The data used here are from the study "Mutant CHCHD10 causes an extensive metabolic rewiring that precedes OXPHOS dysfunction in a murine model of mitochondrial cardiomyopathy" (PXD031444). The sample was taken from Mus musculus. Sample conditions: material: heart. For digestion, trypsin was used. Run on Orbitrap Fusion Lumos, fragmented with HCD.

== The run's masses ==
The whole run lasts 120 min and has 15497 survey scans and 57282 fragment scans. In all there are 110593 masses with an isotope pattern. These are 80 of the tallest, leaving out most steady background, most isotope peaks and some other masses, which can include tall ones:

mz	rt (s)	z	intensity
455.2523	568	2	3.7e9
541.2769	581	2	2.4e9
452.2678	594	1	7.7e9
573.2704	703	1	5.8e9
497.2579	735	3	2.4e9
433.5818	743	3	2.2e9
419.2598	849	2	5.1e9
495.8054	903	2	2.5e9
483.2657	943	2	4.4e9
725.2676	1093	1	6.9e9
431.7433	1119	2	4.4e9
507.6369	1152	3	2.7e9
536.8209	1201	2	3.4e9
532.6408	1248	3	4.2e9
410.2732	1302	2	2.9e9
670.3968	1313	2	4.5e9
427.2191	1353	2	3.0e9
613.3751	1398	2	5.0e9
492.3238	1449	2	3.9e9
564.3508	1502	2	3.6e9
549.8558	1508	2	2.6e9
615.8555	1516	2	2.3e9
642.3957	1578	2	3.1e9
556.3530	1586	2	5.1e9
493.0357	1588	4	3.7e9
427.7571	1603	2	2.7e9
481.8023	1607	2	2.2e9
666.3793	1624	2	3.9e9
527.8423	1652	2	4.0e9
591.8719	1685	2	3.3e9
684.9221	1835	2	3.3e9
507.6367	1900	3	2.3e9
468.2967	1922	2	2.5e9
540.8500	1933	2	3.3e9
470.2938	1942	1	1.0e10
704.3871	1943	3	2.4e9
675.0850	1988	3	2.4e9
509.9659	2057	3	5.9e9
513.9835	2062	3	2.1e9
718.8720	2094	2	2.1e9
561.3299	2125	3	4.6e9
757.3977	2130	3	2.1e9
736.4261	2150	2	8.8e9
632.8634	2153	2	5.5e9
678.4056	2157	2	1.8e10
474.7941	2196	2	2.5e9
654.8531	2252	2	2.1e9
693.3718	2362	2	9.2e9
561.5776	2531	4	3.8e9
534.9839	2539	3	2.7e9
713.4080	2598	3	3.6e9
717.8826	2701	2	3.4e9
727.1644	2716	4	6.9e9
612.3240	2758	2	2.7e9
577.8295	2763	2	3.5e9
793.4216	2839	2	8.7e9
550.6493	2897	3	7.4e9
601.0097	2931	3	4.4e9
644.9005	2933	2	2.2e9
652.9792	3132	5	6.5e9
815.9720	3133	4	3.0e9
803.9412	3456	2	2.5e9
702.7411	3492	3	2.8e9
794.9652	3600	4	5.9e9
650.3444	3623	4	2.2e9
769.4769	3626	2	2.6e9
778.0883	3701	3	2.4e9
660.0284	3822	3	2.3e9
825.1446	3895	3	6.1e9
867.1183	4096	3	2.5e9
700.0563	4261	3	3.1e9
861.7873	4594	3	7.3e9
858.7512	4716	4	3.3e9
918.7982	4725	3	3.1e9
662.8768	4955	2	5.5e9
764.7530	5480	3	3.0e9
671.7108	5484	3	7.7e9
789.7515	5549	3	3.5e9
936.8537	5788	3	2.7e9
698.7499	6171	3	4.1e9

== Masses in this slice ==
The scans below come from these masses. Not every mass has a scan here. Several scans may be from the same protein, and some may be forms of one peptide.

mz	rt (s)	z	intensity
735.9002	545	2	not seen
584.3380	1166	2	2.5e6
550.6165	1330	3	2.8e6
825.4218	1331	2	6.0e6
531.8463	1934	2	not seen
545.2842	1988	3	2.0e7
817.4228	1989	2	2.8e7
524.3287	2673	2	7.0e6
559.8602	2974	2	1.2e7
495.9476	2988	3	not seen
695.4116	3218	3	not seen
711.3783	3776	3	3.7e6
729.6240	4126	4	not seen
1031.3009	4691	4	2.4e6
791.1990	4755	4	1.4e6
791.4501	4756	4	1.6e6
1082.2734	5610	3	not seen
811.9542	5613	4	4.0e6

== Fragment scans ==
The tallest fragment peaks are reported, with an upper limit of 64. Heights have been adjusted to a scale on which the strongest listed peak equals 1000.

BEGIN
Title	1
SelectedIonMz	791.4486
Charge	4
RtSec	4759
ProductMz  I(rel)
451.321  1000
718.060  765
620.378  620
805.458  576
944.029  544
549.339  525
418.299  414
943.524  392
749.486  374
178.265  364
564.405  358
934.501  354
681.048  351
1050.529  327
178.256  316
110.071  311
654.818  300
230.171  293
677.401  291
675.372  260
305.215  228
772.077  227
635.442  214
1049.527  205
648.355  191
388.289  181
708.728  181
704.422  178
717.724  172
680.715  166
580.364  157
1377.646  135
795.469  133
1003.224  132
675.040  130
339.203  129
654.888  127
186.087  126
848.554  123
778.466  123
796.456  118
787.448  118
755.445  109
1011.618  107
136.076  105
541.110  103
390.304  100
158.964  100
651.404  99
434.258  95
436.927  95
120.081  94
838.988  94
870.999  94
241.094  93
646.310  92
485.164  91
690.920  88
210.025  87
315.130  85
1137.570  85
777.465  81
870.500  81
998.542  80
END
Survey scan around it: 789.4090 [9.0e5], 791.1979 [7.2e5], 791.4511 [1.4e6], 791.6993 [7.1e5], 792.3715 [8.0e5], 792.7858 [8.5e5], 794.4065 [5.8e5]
Proposed peptide: (tmtpro)-EVDVEK(tmtpro)VTTFEHQYVNAIK(tmtpro) picked at isotope +1
Conf.: near certain, 98%
Next best: -
Fragment ions: {"y1": 451.321, "b13 3+ isotope": 718.060, "b11 2+ isotope": 944.029, "b11 2+": 943.524, "y4": 749.486, "y2": 564.405, "H immonium": 110.071, "b12 3+ isotope": 675.372, "whole tag": 305.215, "b14 3+": 772.077, "y3": 635.442, "b3": 648.355, "b7 2+": 704.422, "b13 3+": 717.724, "b12 3+": 675.040, "b6 2+": 654.888, "y5": 848.554, "y6": 1011.618, "Y immonium": 136.076, "b1": 434.258, "F immonium": 120.081}

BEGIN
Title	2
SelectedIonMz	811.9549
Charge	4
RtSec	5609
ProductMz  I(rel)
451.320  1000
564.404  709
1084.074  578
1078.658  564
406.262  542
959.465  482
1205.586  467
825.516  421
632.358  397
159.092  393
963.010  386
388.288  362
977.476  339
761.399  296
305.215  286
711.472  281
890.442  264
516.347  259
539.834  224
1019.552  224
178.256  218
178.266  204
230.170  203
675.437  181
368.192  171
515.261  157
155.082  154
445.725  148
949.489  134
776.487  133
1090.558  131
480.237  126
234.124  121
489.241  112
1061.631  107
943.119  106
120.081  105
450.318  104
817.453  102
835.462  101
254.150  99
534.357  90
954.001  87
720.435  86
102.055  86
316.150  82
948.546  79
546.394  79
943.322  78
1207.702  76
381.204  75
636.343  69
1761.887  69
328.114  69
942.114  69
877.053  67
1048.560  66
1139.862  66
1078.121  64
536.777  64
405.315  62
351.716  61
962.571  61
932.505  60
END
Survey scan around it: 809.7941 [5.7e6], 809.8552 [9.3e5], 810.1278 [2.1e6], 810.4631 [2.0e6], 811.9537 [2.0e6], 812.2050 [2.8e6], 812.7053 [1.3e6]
Proposed peptide: (tmtpro)-TPEEESIDWTK(tmtpro)IEPGVNFLK(tmtpro)
Conf.: near certain, 99%
Next best: -
Fragment ions: {"y1": 451.320, "y2": 564.404, "b13 2+": 1084.074, "y7": 1078.658, "b1": 406.262, "b6-H2O": 959.465, "b8": 1205.586, "y4": 825.516, "b3": 632.358, "W immonium": 159.092, "b11 2+": 963.010, "b6": 977.476, "b4": 761.399, "whole tag": 305.215, "y3": 711.472, "b5": 890.442, "internal-TK(tmtpro)-H2O": 516.347, "y7 2+": 539.834, "b12 2+": 1019.552, "internal-K(tmtpro)IE": 675.437, "internal-PGVN": 368.192, "internal-PGVNF": 515.261, "internal-PG": 155.082, "internal-TK(tmtpro)IE": 776.487, "b7": 1090.558, "y7-NH3": 1061.631, "F immonium": 120.081, "internal-DWTK(tmtpro)": 835.462, "internal-PGV": 254.150, "internal-TK(tmtpro)": 534.357, "b11-H2O 2+": 954.001, "internal-WTK(tmtpro)": 720.435, "E immonium": 102.055, "internal-SID": 316.150, "y2-H2O": 546.394, "y8": 1207.702, "y10 2+": 877.053, "y13 2+": 1078.121}

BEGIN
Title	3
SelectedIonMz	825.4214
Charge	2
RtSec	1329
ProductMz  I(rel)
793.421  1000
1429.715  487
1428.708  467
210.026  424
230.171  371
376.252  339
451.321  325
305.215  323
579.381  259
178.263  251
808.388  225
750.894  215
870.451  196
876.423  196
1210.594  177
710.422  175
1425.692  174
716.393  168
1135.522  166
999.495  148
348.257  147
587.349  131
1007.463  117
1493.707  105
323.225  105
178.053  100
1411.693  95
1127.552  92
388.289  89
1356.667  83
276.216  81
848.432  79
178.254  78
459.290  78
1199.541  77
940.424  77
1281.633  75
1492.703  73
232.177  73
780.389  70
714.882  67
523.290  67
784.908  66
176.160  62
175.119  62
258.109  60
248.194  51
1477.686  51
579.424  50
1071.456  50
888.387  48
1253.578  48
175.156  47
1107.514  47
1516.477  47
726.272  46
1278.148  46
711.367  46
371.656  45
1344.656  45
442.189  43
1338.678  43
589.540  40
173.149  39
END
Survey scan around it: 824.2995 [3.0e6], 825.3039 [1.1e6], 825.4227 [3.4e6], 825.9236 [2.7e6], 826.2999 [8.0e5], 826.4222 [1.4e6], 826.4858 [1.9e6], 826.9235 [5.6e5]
Proposed peptide: (tmtpro)-AM(ox)QEC(cam)MQK(tmtpro)
Conf.: near certain, 99%
Next best: -
Fragment ions: {"precursor-CH4SO 2+": 793.421, "b1": 376.252, "y1": 451.321, "whole tag": 305.215, "y2": 579.381, "y4": 870.451, "b5-CH4SO": 876.423, "y7-CH4SO": 1210.594, "y3": 710.422, "b4-CH4SO": 716.393, "b7-CH4SO": 1135.522, "y5": 999.495, "a1": 348.257, "b3-CH4SO": 587.349, "b6-CH4SO": 1007.463, "y6": 1127.552, "b2-CH4SO": 459.290, "b5": 940.424, "b4": 780.389, "b2": 523.290, "b6": 1071.456}

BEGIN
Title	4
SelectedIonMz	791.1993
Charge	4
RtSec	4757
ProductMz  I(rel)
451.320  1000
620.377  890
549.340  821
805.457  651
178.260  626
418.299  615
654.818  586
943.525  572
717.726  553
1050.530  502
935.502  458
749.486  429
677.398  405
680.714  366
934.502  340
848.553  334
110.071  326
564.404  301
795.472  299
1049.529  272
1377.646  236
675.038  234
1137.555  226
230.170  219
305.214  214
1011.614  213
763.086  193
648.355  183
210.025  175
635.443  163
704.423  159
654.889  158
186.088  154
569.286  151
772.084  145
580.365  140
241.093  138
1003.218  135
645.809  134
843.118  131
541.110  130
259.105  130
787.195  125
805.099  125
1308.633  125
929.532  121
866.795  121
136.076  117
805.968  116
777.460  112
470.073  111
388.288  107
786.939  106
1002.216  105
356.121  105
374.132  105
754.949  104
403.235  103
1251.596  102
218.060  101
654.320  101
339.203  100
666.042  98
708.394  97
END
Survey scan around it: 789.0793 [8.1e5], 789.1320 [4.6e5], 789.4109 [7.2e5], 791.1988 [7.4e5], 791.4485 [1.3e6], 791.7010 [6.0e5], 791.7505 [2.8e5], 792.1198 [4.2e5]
Proposed peptide: (tmtpro)-EVDVEK(tmtpro)VTTFEHQYVNAIK(tmtpro)
Conf.: near certain, 99%
Next best: -
Fragment ions: {"y1": 451.320, "b11 2+": 943.525, "b13 3+": 717.726, "y4": 749.486, "y5": 848.553, "H immonium": 110.071, "y2": 564.404, "b12 3+": 675.038, "whole tag": 305.214, "y6": 1011.614, "b3": 648.355, "y3": 635.443, "b7 2+": 704.423, "b6 2+": 654.889, "b14 3+": 772.084, "b16 3+": 843.118, "precursor-NH3 4+ isotope": 787.195, "b15 3+": 805.099, "b17 3+": 866.795, "Y immonium": 136.076, "precursor-NH3 4+": 786.939, "b8 2+": 754.949}

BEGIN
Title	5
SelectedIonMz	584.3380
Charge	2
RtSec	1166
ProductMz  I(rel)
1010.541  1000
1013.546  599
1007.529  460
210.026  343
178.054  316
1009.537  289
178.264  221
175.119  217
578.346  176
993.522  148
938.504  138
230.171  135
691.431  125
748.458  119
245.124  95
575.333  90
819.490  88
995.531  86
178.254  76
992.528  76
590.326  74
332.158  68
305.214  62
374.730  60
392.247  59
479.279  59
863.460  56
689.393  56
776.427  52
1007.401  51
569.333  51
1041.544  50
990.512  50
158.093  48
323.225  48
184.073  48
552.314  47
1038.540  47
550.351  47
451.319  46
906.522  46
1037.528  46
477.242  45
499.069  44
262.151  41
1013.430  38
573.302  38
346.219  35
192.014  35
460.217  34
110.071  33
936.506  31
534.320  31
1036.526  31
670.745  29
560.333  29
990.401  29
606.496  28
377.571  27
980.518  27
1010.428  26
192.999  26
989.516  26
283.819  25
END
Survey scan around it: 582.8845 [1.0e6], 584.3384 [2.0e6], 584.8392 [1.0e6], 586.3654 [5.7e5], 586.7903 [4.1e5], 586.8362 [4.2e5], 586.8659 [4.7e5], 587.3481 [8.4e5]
Proposed peptide: (tmtpro)-SSVIGASSR
Conf.: near certain, 99%
Next best: -
Fragment ions: {"y1": 175.119, "b3": 578.346, "b4": 691.431, "b5": 748.458, "y2-NH3": 245.124, "precursor-H2O 2+": 575.333, "b6": 819.490, "y6": 590.326, "y3-NH3": 332.158, "whole tag": 305.214, "b1": 392.247, "b2": 479.279, "y7": 689.393, "y8": 776.427, "y1-NH3": 158.093, "a3": 550.351, "b7": 906.522, "y5": 477.242, "y2": 262.151, "y6-NH3": 573.302, "y5-NH3": 460.217, "b3-H2O": 560.333}

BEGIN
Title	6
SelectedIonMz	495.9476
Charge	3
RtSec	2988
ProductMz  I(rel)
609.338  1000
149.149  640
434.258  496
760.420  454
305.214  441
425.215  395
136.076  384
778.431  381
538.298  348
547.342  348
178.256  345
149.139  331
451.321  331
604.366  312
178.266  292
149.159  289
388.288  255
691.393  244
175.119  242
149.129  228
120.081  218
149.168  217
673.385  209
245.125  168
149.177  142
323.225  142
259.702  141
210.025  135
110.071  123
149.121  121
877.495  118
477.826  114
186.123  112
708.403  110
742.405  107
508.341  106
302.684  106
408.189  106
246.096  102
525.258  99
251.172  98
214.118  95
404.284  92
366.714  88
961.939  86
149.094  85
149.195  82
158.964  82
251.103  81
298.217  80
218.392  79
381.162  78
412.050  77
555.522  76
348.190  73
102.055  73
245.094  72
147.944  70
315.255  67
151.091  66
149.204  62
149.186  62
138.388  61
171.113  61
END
Proposed peptide: (tmtpro)-ELGSSVALYSR
Conf.: near certain, 99%
Next best: -
Fragment ions: {"y5": 609.338, "b1": 434.258, "b5-H2O": 760.420, "whole tag": 305.214, "y3": 425.215, "Y immonium": 136.076, "b5": 778.431, "y4": 538.298, "b2": 547.342, "b3": 604.366, "b4": 691.393, "y1": 175.119, "b4-H2O": 673.385, "y2-NH3": 245.125, "b6": 877.495, "y6": 708.403, "y3-NH3": 408.189, "internal-YS": 251.103, "internal-ALY": 348.190, "E immonium": 102.055, "internal-LG": 171.113}

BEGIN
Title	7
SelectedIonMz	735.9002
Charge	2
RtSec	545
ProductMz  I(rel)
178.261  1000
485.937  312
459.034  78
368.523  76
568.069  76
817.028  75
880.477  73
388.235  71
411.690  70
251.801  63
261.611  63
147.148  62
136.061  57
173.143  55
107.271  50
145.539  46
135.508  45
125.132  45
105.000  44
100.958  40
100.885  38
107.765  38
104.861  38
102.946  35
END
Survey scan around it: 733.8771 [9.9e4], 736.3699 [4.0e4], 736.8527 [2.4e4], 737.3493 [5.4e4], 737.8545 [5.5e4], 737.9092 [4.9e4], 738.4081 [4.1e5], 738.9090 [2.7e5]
Proposed peptide: no reliable match

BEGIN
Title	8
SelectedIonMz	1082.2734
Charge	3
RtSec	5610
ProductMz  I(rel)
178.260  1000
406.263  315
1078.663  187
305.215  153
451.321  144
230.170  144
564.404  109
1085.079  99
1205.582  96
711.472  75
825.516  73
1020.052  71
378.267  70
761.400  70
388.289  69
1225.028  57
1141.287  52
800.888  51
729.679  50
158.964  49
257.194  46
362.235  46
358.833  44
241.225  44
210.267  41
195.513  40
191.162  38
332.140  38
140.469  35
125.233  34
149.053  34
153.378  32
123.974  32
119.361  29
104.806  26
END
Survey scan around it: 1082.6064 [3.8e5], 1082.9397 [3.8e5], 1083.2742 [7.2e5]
The same neutral mass as scan 2, in a different charge state and at about the same time. The peaks in common include scan 2's b1, b4, b8, y1, y2, y3, y4 and y7.
Proposed peptide: (tmtpro)-TPEEESIDWTK(tmtpro)IEPGVNFLK(tmtpro)
Conf.: very likely, 90%
Next best: -
Fragment ions: {"b1": 406.263, "y7": 1078.663, "whole tag": 305.215, "y1": 451.321, "y2": 564.404, "b8": 1205.582, "y3": 711.472, "y4": 825.516, "a1": 378.267, "b4": 761.400}

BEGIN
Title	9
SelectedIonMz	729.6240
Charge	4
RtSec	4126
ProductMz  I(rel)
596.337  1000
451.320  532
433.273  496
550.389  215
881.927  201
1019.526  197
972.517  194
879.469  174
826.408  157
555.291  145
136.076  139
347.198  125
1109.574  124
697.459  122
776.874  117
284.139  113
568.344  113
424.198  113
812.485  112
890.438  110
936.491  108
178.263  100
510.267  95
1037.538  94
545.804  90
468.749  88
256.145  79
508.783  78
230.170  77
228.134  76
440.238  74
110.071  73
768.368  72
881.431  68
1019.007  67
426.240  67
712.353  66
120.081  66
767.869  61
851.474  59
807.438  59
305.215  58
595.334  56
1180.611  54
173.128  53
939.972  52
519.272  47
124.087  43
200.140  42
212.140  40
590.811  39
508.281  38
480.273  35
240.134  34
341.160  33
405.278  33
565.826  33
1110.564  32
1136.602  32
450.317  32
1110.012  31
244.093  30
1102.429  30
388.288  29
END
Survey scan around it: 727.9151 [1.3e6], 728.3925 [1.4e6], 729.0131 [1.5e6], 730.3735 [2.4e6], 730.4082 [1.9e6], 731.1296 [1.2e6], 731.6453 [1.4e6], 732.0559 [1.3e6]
Proposed peptide: (tmtpro)-QYPWGTVQVENEAHC(cam)DFVK(tmtpro)
Conf.: near certain, 99%
Next best: -
Fragment ions: {"b2": 596.337, "y1": 451.320, "b1": 433.273, "y2": 550.389, "y12-NH3 2+": 881.927, "b6-H2O": 1019.526, "y5": 972.517, "b4": 879.469, "y11 2+": 826.408, "y6 2+": 555.291, "Y immonium": 136.076, "y6": 1109.574, "y3": 697.459, "y10 2+": 776.874, "internal-PW": 284.139, "a2": 568.344, "y4": 812.485, "y12 2+": 890.438, "b5": 936.491, "b6": 1037.538, "internal-PW-CO": 256.145, "internal-VQ": 228.134, "H immonium": 110.071, "y10-NH3 2+": 768.368, "y12-H2O 2+": 881.431, "y15 2+": 1019.007, "y9 2+": 712.353, "F immonium": 120.081, "y10-H2O 2+": 767.869, "a4": 851.474, "whole tag": 305.215, "y7": 1180.611, "y13 2+": 939.972, "internal-VQ-CO": 200.140, "y7 2+": 590.811, "internal-PWG": 341.160, "a1": 405.278, "b7": 1136.602, "b16 2+": 1110.012, "internal-EN": 244.093}

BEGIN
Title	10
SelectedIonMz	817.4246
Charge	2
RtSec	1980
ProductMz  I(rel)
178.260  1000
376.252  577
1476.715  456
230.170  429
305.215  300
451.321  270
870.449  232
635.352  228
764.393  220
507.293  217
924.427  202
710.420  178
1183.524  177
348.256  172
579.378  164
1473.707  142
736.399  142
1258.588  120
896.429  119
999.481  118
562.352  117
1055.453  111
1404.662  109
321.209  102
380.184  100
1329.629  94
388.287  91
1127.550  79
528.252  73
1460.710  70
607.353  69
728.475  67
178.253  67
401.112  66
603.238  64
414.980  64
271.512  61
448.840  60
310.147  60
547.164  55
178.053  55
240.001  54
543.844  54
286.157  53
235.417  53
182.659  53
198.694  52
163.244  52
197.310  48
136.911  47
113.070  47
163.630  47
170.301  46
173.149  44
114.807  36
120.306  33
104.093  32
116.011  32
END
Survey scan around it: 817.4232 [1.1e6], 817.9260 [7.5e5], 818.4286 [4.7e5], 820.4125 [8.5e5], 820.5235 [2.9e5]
Against scan 3, this peptide measures about 15.99 Da lighter. Shared peaks include that scan's b1, y1, y2, y3, y4, y5 and y6. Moved by the same mass: scan 3's b2 to 507.293, b4 to 764.393, b5 to 924.427, b6 to 1055.453.
Proposed peptide: (tmtpro)-AMQEC(cam)MQK(tmtpro)
Conf.: near certain, 99%
Next best: -
Fragment ions: {"b1": 376.252, "whole tag": 305.215, "y1": 451.321, "y4": 870.449, "b3": 635.352, "b4": 764.393, "b2": 507.293, "b5": 924.427, "y3": 710.420, "b7": 1183.524, "a1": 348.256, "y2": 579.378, "a4": 736.399, "y7": 1258.588, "a5": 896.429, "y5": 999.481, "y2-NH3": 562.352, "b6": 1055.453, "y6": 1127.550, "a3": 607.353}

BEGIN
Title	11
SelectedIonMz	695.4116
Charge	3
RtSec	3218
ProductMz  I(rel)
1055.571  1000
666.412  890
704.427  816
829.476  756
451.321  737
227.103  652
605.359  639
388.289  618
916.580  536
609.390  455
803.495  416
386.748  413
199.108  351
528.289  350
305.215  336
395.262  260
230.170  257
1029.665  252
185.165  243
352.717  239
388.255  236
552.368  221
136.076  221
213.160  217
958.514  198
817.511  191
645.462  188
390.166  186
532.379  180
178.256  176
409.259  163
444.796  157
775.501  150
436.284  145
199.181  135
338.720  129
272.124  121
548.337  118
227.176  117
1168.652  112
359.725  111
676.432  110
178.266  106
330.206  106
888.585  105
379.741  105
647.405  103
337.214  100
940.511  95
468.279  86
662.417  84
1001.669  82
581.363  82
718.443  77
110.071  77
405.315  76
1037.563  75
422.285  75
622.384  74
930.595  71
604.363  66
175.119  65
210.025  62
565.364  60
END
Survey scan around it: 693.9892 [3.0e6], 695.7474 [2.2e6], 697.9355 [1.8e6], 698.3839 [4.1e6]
Proposed peptide: VGDK(tmtpro)VLLPEYGGTK(tmtpro)
Conf.: near certain, 99%
Next best: -
Fragment ions: {"y7": 1055.571, "y4": 666.412, "b4": 704.427, "y5": 829.476, "y1": 451.321, "internal-PE": 227.103, "internal-GDK(tmtpro)": 605.359, "b6": 916.580, "y3": 609.390, "b5": 803.495, "internal-PE-CO": 199.108, "y7 2+": 528.289, "whole tag": 305.215, "b7": 1029.665, "internal-VL-CO": 185.165, "b4 2+": 352.717, "y2": 552.368, "Y immonium": 136.076, "internal-VL": 213.160, "y6": 958.514, "internal-K(tmtpro)VL": 645.462, "internal-PEY": 390.166, "internal-K(tmtpro)V": 532.379, "a5": 775.501, "internal-LL-CO": 199.181, "b3": 272.124, "internal-DK(tmtpro)": 548.337, "internal-LL": 227.176, "y8": 1168.652, "a4": 676.432, "a6": 888.585, "internal-DK(tmtpro)V": 647.405, "y6-H2O": 940.511, "a7": 1001.669, "y7-H2O": 1037.563}

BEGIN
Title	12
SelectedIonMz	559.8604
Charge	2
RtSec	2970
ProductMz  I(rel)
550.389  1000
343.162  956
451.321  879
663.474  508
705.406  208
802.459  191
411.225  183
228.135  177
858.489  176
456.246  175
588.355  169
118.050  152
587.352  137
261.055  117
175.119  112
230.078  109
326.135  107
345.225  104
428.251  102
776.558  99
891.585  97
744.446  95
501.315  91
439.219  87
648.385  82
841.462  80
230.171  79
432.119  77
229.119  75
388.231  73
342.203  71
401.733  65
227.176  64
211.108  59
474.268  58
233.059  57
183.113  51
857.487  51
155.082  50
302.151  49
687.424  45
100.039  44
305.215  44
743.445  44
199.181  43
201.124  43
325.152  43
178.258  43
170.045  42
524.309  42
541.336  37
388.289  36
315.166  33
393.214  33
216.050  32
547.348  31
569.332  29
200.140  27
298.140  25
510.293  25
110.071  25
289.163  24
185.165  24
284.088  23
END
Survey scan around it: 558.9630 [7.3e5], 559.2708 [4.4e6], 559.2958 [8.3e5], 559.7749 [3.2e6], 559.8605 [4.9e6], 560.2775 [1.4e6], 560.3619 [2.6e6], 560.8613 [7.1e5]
Proposed peptide: LNDLLVK(tmtpro)
Conf.: very likely, 95%
Next best: -
Fragment ions: {"y2": 550.389, "b3": 343.162, "y1": 451.321, "y3": 663.474, "b2": 228.135, "b4": 456.246, "internal-ND": 230.078, "b3-NH3": 326.135, "a4": 428.251, "y4": 776.558, "y5": 891.585, "b4-NH3": 439.219, "internal-DL": 229.119, "internal-DLL": 342.203, "internal-LL": 227.176, "b2-NH3": 211.108, "whole tag": 305.215, "internal-LL-CO": 199.181, "internal-DL-CO": 201.124, "b3-H2O": 325.152, "a5": 541.336, "a3": 315.166, "b5": 569.332, "a2": 200.140}

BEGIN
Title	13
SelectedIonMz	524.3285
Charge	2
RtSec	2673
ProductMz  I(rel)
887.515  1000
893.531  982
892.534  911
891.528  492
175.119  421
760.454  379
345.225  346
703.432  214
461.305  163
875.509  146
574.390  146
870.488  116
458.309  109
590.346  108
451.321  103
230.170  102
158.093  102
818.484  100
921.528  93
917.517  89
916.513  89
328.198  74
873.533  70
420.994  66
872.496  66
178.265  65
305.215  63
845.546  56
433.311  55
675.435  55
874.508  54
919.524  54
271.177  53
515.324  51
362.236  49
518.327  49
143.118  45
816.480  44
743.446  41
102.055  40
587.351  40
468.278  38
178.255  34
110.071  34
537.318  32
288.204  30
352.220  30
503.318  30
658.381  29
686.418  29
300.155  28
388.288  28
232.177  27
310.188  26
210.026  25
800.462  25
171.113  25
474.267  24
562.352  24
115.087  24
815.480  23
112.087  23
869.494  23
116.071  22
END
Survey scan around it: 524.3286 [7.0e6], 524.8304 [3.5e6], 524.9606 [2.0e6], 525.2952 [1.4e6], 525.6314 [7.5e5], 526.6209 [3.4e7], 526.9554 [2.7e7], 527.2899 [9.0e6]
Proposed peptide: (tmtpro)-GVELGLR
Conf.: near certain, 99%
Next best: -
Fragment ions: {"y1": 175.119, "b5": 760.454, "y3": 345.225, "b4": 703.432, "b2": 461.305, "y4": 458.309, "b3": 590.346, "y1-NH3": 158.093, "y3-NH3": 328.198, "b6": 873.533, "whole tag": 305.215, "a6": 845.546, "a2": 433.311, "a4": 675.435, "y2-NH3": 271.177, "precursor-H2O 2+": 515.324, "b1": 362.236, "E immonium": 102.055, "y5": 587.351, "y2": 288.204, "y6": 686.418, "internal-ELG": 300.155, "a3": 562.352, "R-NH3 immonium": 112.087}

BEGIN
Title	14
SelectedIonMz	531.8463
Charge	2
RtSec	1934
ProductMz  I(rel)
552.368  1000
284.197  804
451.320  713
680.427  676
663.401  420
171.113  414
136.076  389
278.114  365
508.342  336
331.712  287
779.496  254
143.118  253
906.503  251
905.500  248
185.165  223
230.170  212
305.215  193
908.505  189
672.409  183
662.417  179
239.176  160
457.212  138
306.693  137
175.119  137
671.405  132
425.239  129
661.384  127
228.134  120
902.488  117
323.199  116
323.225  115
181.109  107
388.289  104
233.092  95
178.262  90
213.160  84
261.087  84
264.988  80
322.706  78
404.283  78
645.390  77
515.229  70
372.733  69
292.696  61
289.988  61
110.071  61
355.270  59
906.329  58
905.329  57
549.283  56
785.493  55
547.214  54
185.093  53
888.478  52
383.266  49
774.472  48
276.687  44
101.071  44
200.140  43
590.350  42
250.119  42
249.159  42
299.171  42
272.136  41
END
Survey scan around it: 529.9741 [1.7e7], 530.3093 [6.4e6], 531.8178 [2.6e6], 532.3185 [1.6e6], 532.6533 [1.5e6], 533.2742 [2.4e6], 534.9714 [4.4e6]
Proposed peptide: GILVQTK(tmtpro)
Conf.: near certain, 98%
Next best: -
Fragment ions: {"y2": 552.368, "b3": 284.197, "y1": 451.320, "y3": 680.427, "y3-NH3": 663.401, "b2": 171.113, "y4": 779.496, "a2": 143.118, "internal-LV-CO": 185.165, "whole tag": 305.215, "y3-H2O": 662.417, "internal-VQ": 228.134, "internal-LV": 213.160, "a4": 355.270, "b4": 383.266, "Q immonium": 101.071, "internal-VQ-CO": 200.140}

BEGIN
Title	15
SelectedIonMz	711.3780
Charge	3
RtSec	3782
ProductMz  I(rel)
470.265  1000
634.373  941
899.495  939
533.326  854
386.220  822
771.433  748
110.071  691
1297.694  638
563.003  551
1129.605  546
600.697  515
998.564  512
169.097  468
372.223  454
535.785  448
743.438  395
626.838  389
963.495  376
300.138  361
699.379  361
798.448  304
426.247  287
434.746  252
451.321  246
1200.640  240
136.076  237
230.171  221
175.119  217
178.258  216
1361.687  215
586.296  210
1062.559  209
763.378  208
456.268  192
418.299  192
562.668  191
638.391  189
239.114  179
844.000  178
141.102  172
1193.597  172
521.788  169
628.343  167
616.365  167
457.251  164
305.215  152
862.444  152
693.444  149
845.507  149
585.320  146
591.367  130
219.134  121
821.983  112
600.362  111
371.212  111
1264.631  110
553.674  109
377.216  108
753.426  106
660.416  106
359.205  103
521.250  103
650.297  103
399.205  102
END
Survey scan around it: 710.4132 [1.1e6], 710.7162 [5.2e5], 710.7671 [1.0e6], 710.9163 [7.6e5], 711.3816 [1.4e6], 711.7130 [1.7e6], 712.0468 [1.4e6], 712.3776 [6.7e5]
Proposed peptide: (tmtpro)-LDTHPAMVTVLEM(ox)GAAR
Conf.: near certain, 99%
Next best: -
Fragment ions: {"b6 2+": 470.265, "b3": 634.373, "y9-CH4SO": 899.495, "b2": 533.326, "b4 2+": 386.220, "b4": 771.433, "H immonium": 110.071, "y13-CH4SO": 1297.694, "y11-CH4SO": 1129.605, "y10-CH4SO": 998.564, "internal-PA": 169.097, "b7 2+": 535.785, "a4": 743.438, "b9-H2O 2+": 626.838, "y9": 963.495, "internal-PAM": 300.138, "y7-CH4SO": 699.379, "y8-CH4SO": 798.448, "b5 2+": 434.746, "y12-CH4SO": 1200.640, "y1": 175.119, "y13": 1361.687, "y6-CH4SO": 586.296, "y10": 1062.559, "y7": 763.378, "b1": 418.299, "internal-TH": 239.114, "internal-PA-CO": 141.102, "y11": 1193.597, "b3-H2O": 616.365, "y5-CH4SO": 457.251, "whole tag": 305.215, "y8": 862.444, "b8 2+": 585.320, "y12": 1264.631, "b4-H2O 2+": 377.216, "b4-H2O": 753.426, "y5": 521.250, "y6": 650.297, "internal-PAMV": 399.205}

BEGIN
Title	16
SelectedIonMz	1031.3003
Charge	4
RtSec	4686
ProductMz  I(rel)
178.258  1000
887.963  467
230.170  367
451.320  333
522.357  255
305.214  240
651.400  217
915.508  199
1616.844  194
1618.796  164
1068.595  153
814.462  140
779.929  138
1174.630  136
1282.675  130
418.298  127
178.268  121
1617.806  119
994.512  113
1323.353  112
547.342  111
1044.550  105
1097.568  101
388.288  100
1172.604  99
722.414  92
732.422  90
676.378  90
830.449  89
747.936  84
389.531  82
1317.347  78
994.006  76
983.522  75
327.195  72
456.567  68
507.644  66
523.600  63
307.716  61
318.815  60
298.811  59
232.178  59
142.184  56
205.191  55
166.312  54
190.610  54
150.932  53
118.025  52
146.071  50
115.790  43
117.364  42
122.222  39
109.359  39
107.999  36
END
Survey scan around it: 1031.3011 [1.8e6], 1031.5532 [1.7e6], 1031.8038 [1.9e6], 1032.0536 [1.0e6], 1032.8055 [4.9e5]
Proposed peptide: (tmtpro)-LEEMGFK(tmtpro)DTDPDSK(tmtpro)PFSLQETYEAK(tmtpro)
Conf.: near certain, 99%
Next best: -
Fragment ions: {"b10 2+": 887.963, "y1": 451.320, "y2": 522.357, "whole tag": 305.214, "y3": 651.400, "y5": 915.508, "y11": 1616.844, "y13 2+": 1068.595, "y4": 814.462, "b8 2+": 779.929, "y15 2+": 1174.630, "y17 2+": 1282.675, "b1": 418.298, "b12 2+ isotope": 994.512, "b2": 547.342, "y6": 1044.550, "y7": 1172.604, "b7 2+": 722.414, "internal-PDSK(tmtpro)": 732.422, "b3": 676.378, "b9 2+": 830.449, "b12 2+": 994.006}

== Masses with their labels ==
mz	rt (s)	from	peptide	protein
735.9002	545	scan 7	no label	-
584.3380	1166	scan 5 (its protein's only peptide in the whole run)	(tmtpro)-SSVIGASSR	Pdcl (rests on one peptide)
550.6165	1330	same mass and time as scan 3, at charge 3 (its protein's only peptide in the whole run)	(tmtpro)-AM(ox)QEC(cam)MQK(tmtpro)	Chchd4 (rests on one peptide)
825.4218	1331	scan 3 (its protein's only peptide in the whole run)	(tmtpro)-AM(ox)QEC(cam)MQK(tmtpro)	Chchd4 (rests on one peptide)
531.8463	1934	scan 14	GILVQTK(tmtpro)	H1-2
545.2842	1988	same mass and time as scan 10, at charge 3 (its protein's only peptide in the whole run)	(tmtpro)-AMQEC(cam)MQK(tmtpro)	Chchd4 (rests on one peptide)
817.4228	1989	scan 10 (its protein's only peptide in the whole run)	(tmtpro)-AMQEC(cam)MQK(tmtpro)	Chchd4 (rests on one peptide)
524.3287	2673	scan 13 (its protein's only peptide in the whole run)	(tmtpro)-GVELGLR	Adcy6 (rests on one peptide)
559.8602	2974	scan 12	LNDLLVK(tmtpro)	Trap1 (or a close relative)
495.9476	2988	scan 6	(tmtpro)-ELGSSVALYSR	Trap1
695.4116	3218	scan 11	VGDK(tmtpro)VLLPEYGGTK(tmtpro)	Hspe1
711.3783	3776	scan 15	(tmtpro)-LDTHPAMVTVLEM(ox)GAAR	Trap1
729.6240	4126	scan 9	(tmtpro)-QYPWGTVQVENEAHC(cam)DFVK(tmtpro)	Septin6
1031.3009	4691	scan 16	(tmtpro)-LEEMGFK(tmtpro)DTDPDSK(tmtpro)PFSLQETYEAK(tmtpro)	Septin6 (or a close relative)
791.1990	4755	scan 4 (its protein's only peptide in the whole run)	(tmtpro)-EVDVEK(tmtpro)VTTFEHQYVNAIK(tmtpro)	Gna11 (rests on one peptide)
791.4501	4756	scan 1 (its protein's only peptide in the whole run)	(tmtpro)-EVDVEK(tmtpro)VTTFEHQYVNAIK(tmtpro) picked at isotope +1	Gna11 (rests on one peptide)
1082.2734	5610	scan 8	(tmtpro)-TPEEESIDWTK(tmtpro)IEPGVNFLK(tmtpro)	Lman2
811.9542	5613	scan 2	(tmtpro)-TPEEESIDWTK(tmtpro)IEPGVNFLK(tmtpro)	Lman2

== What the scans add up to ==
- Scans 6, 12 and 15: 3 peptides of Heat shock protein 75 kDa, mitochondrial (Trap1, Q9CQN1). These scans cover residues 360-370, 605-621 and 695-701 of its 706 residues. 1 of the peptides could also come from a close relative.
- Scans 9 and 16: 2 peptides of Septin-6 (Septin6, Q9R1T4). These scans cover residues 255-273 and 303-327 of its 434 residues. 1 of the peptides could also come from a close relative.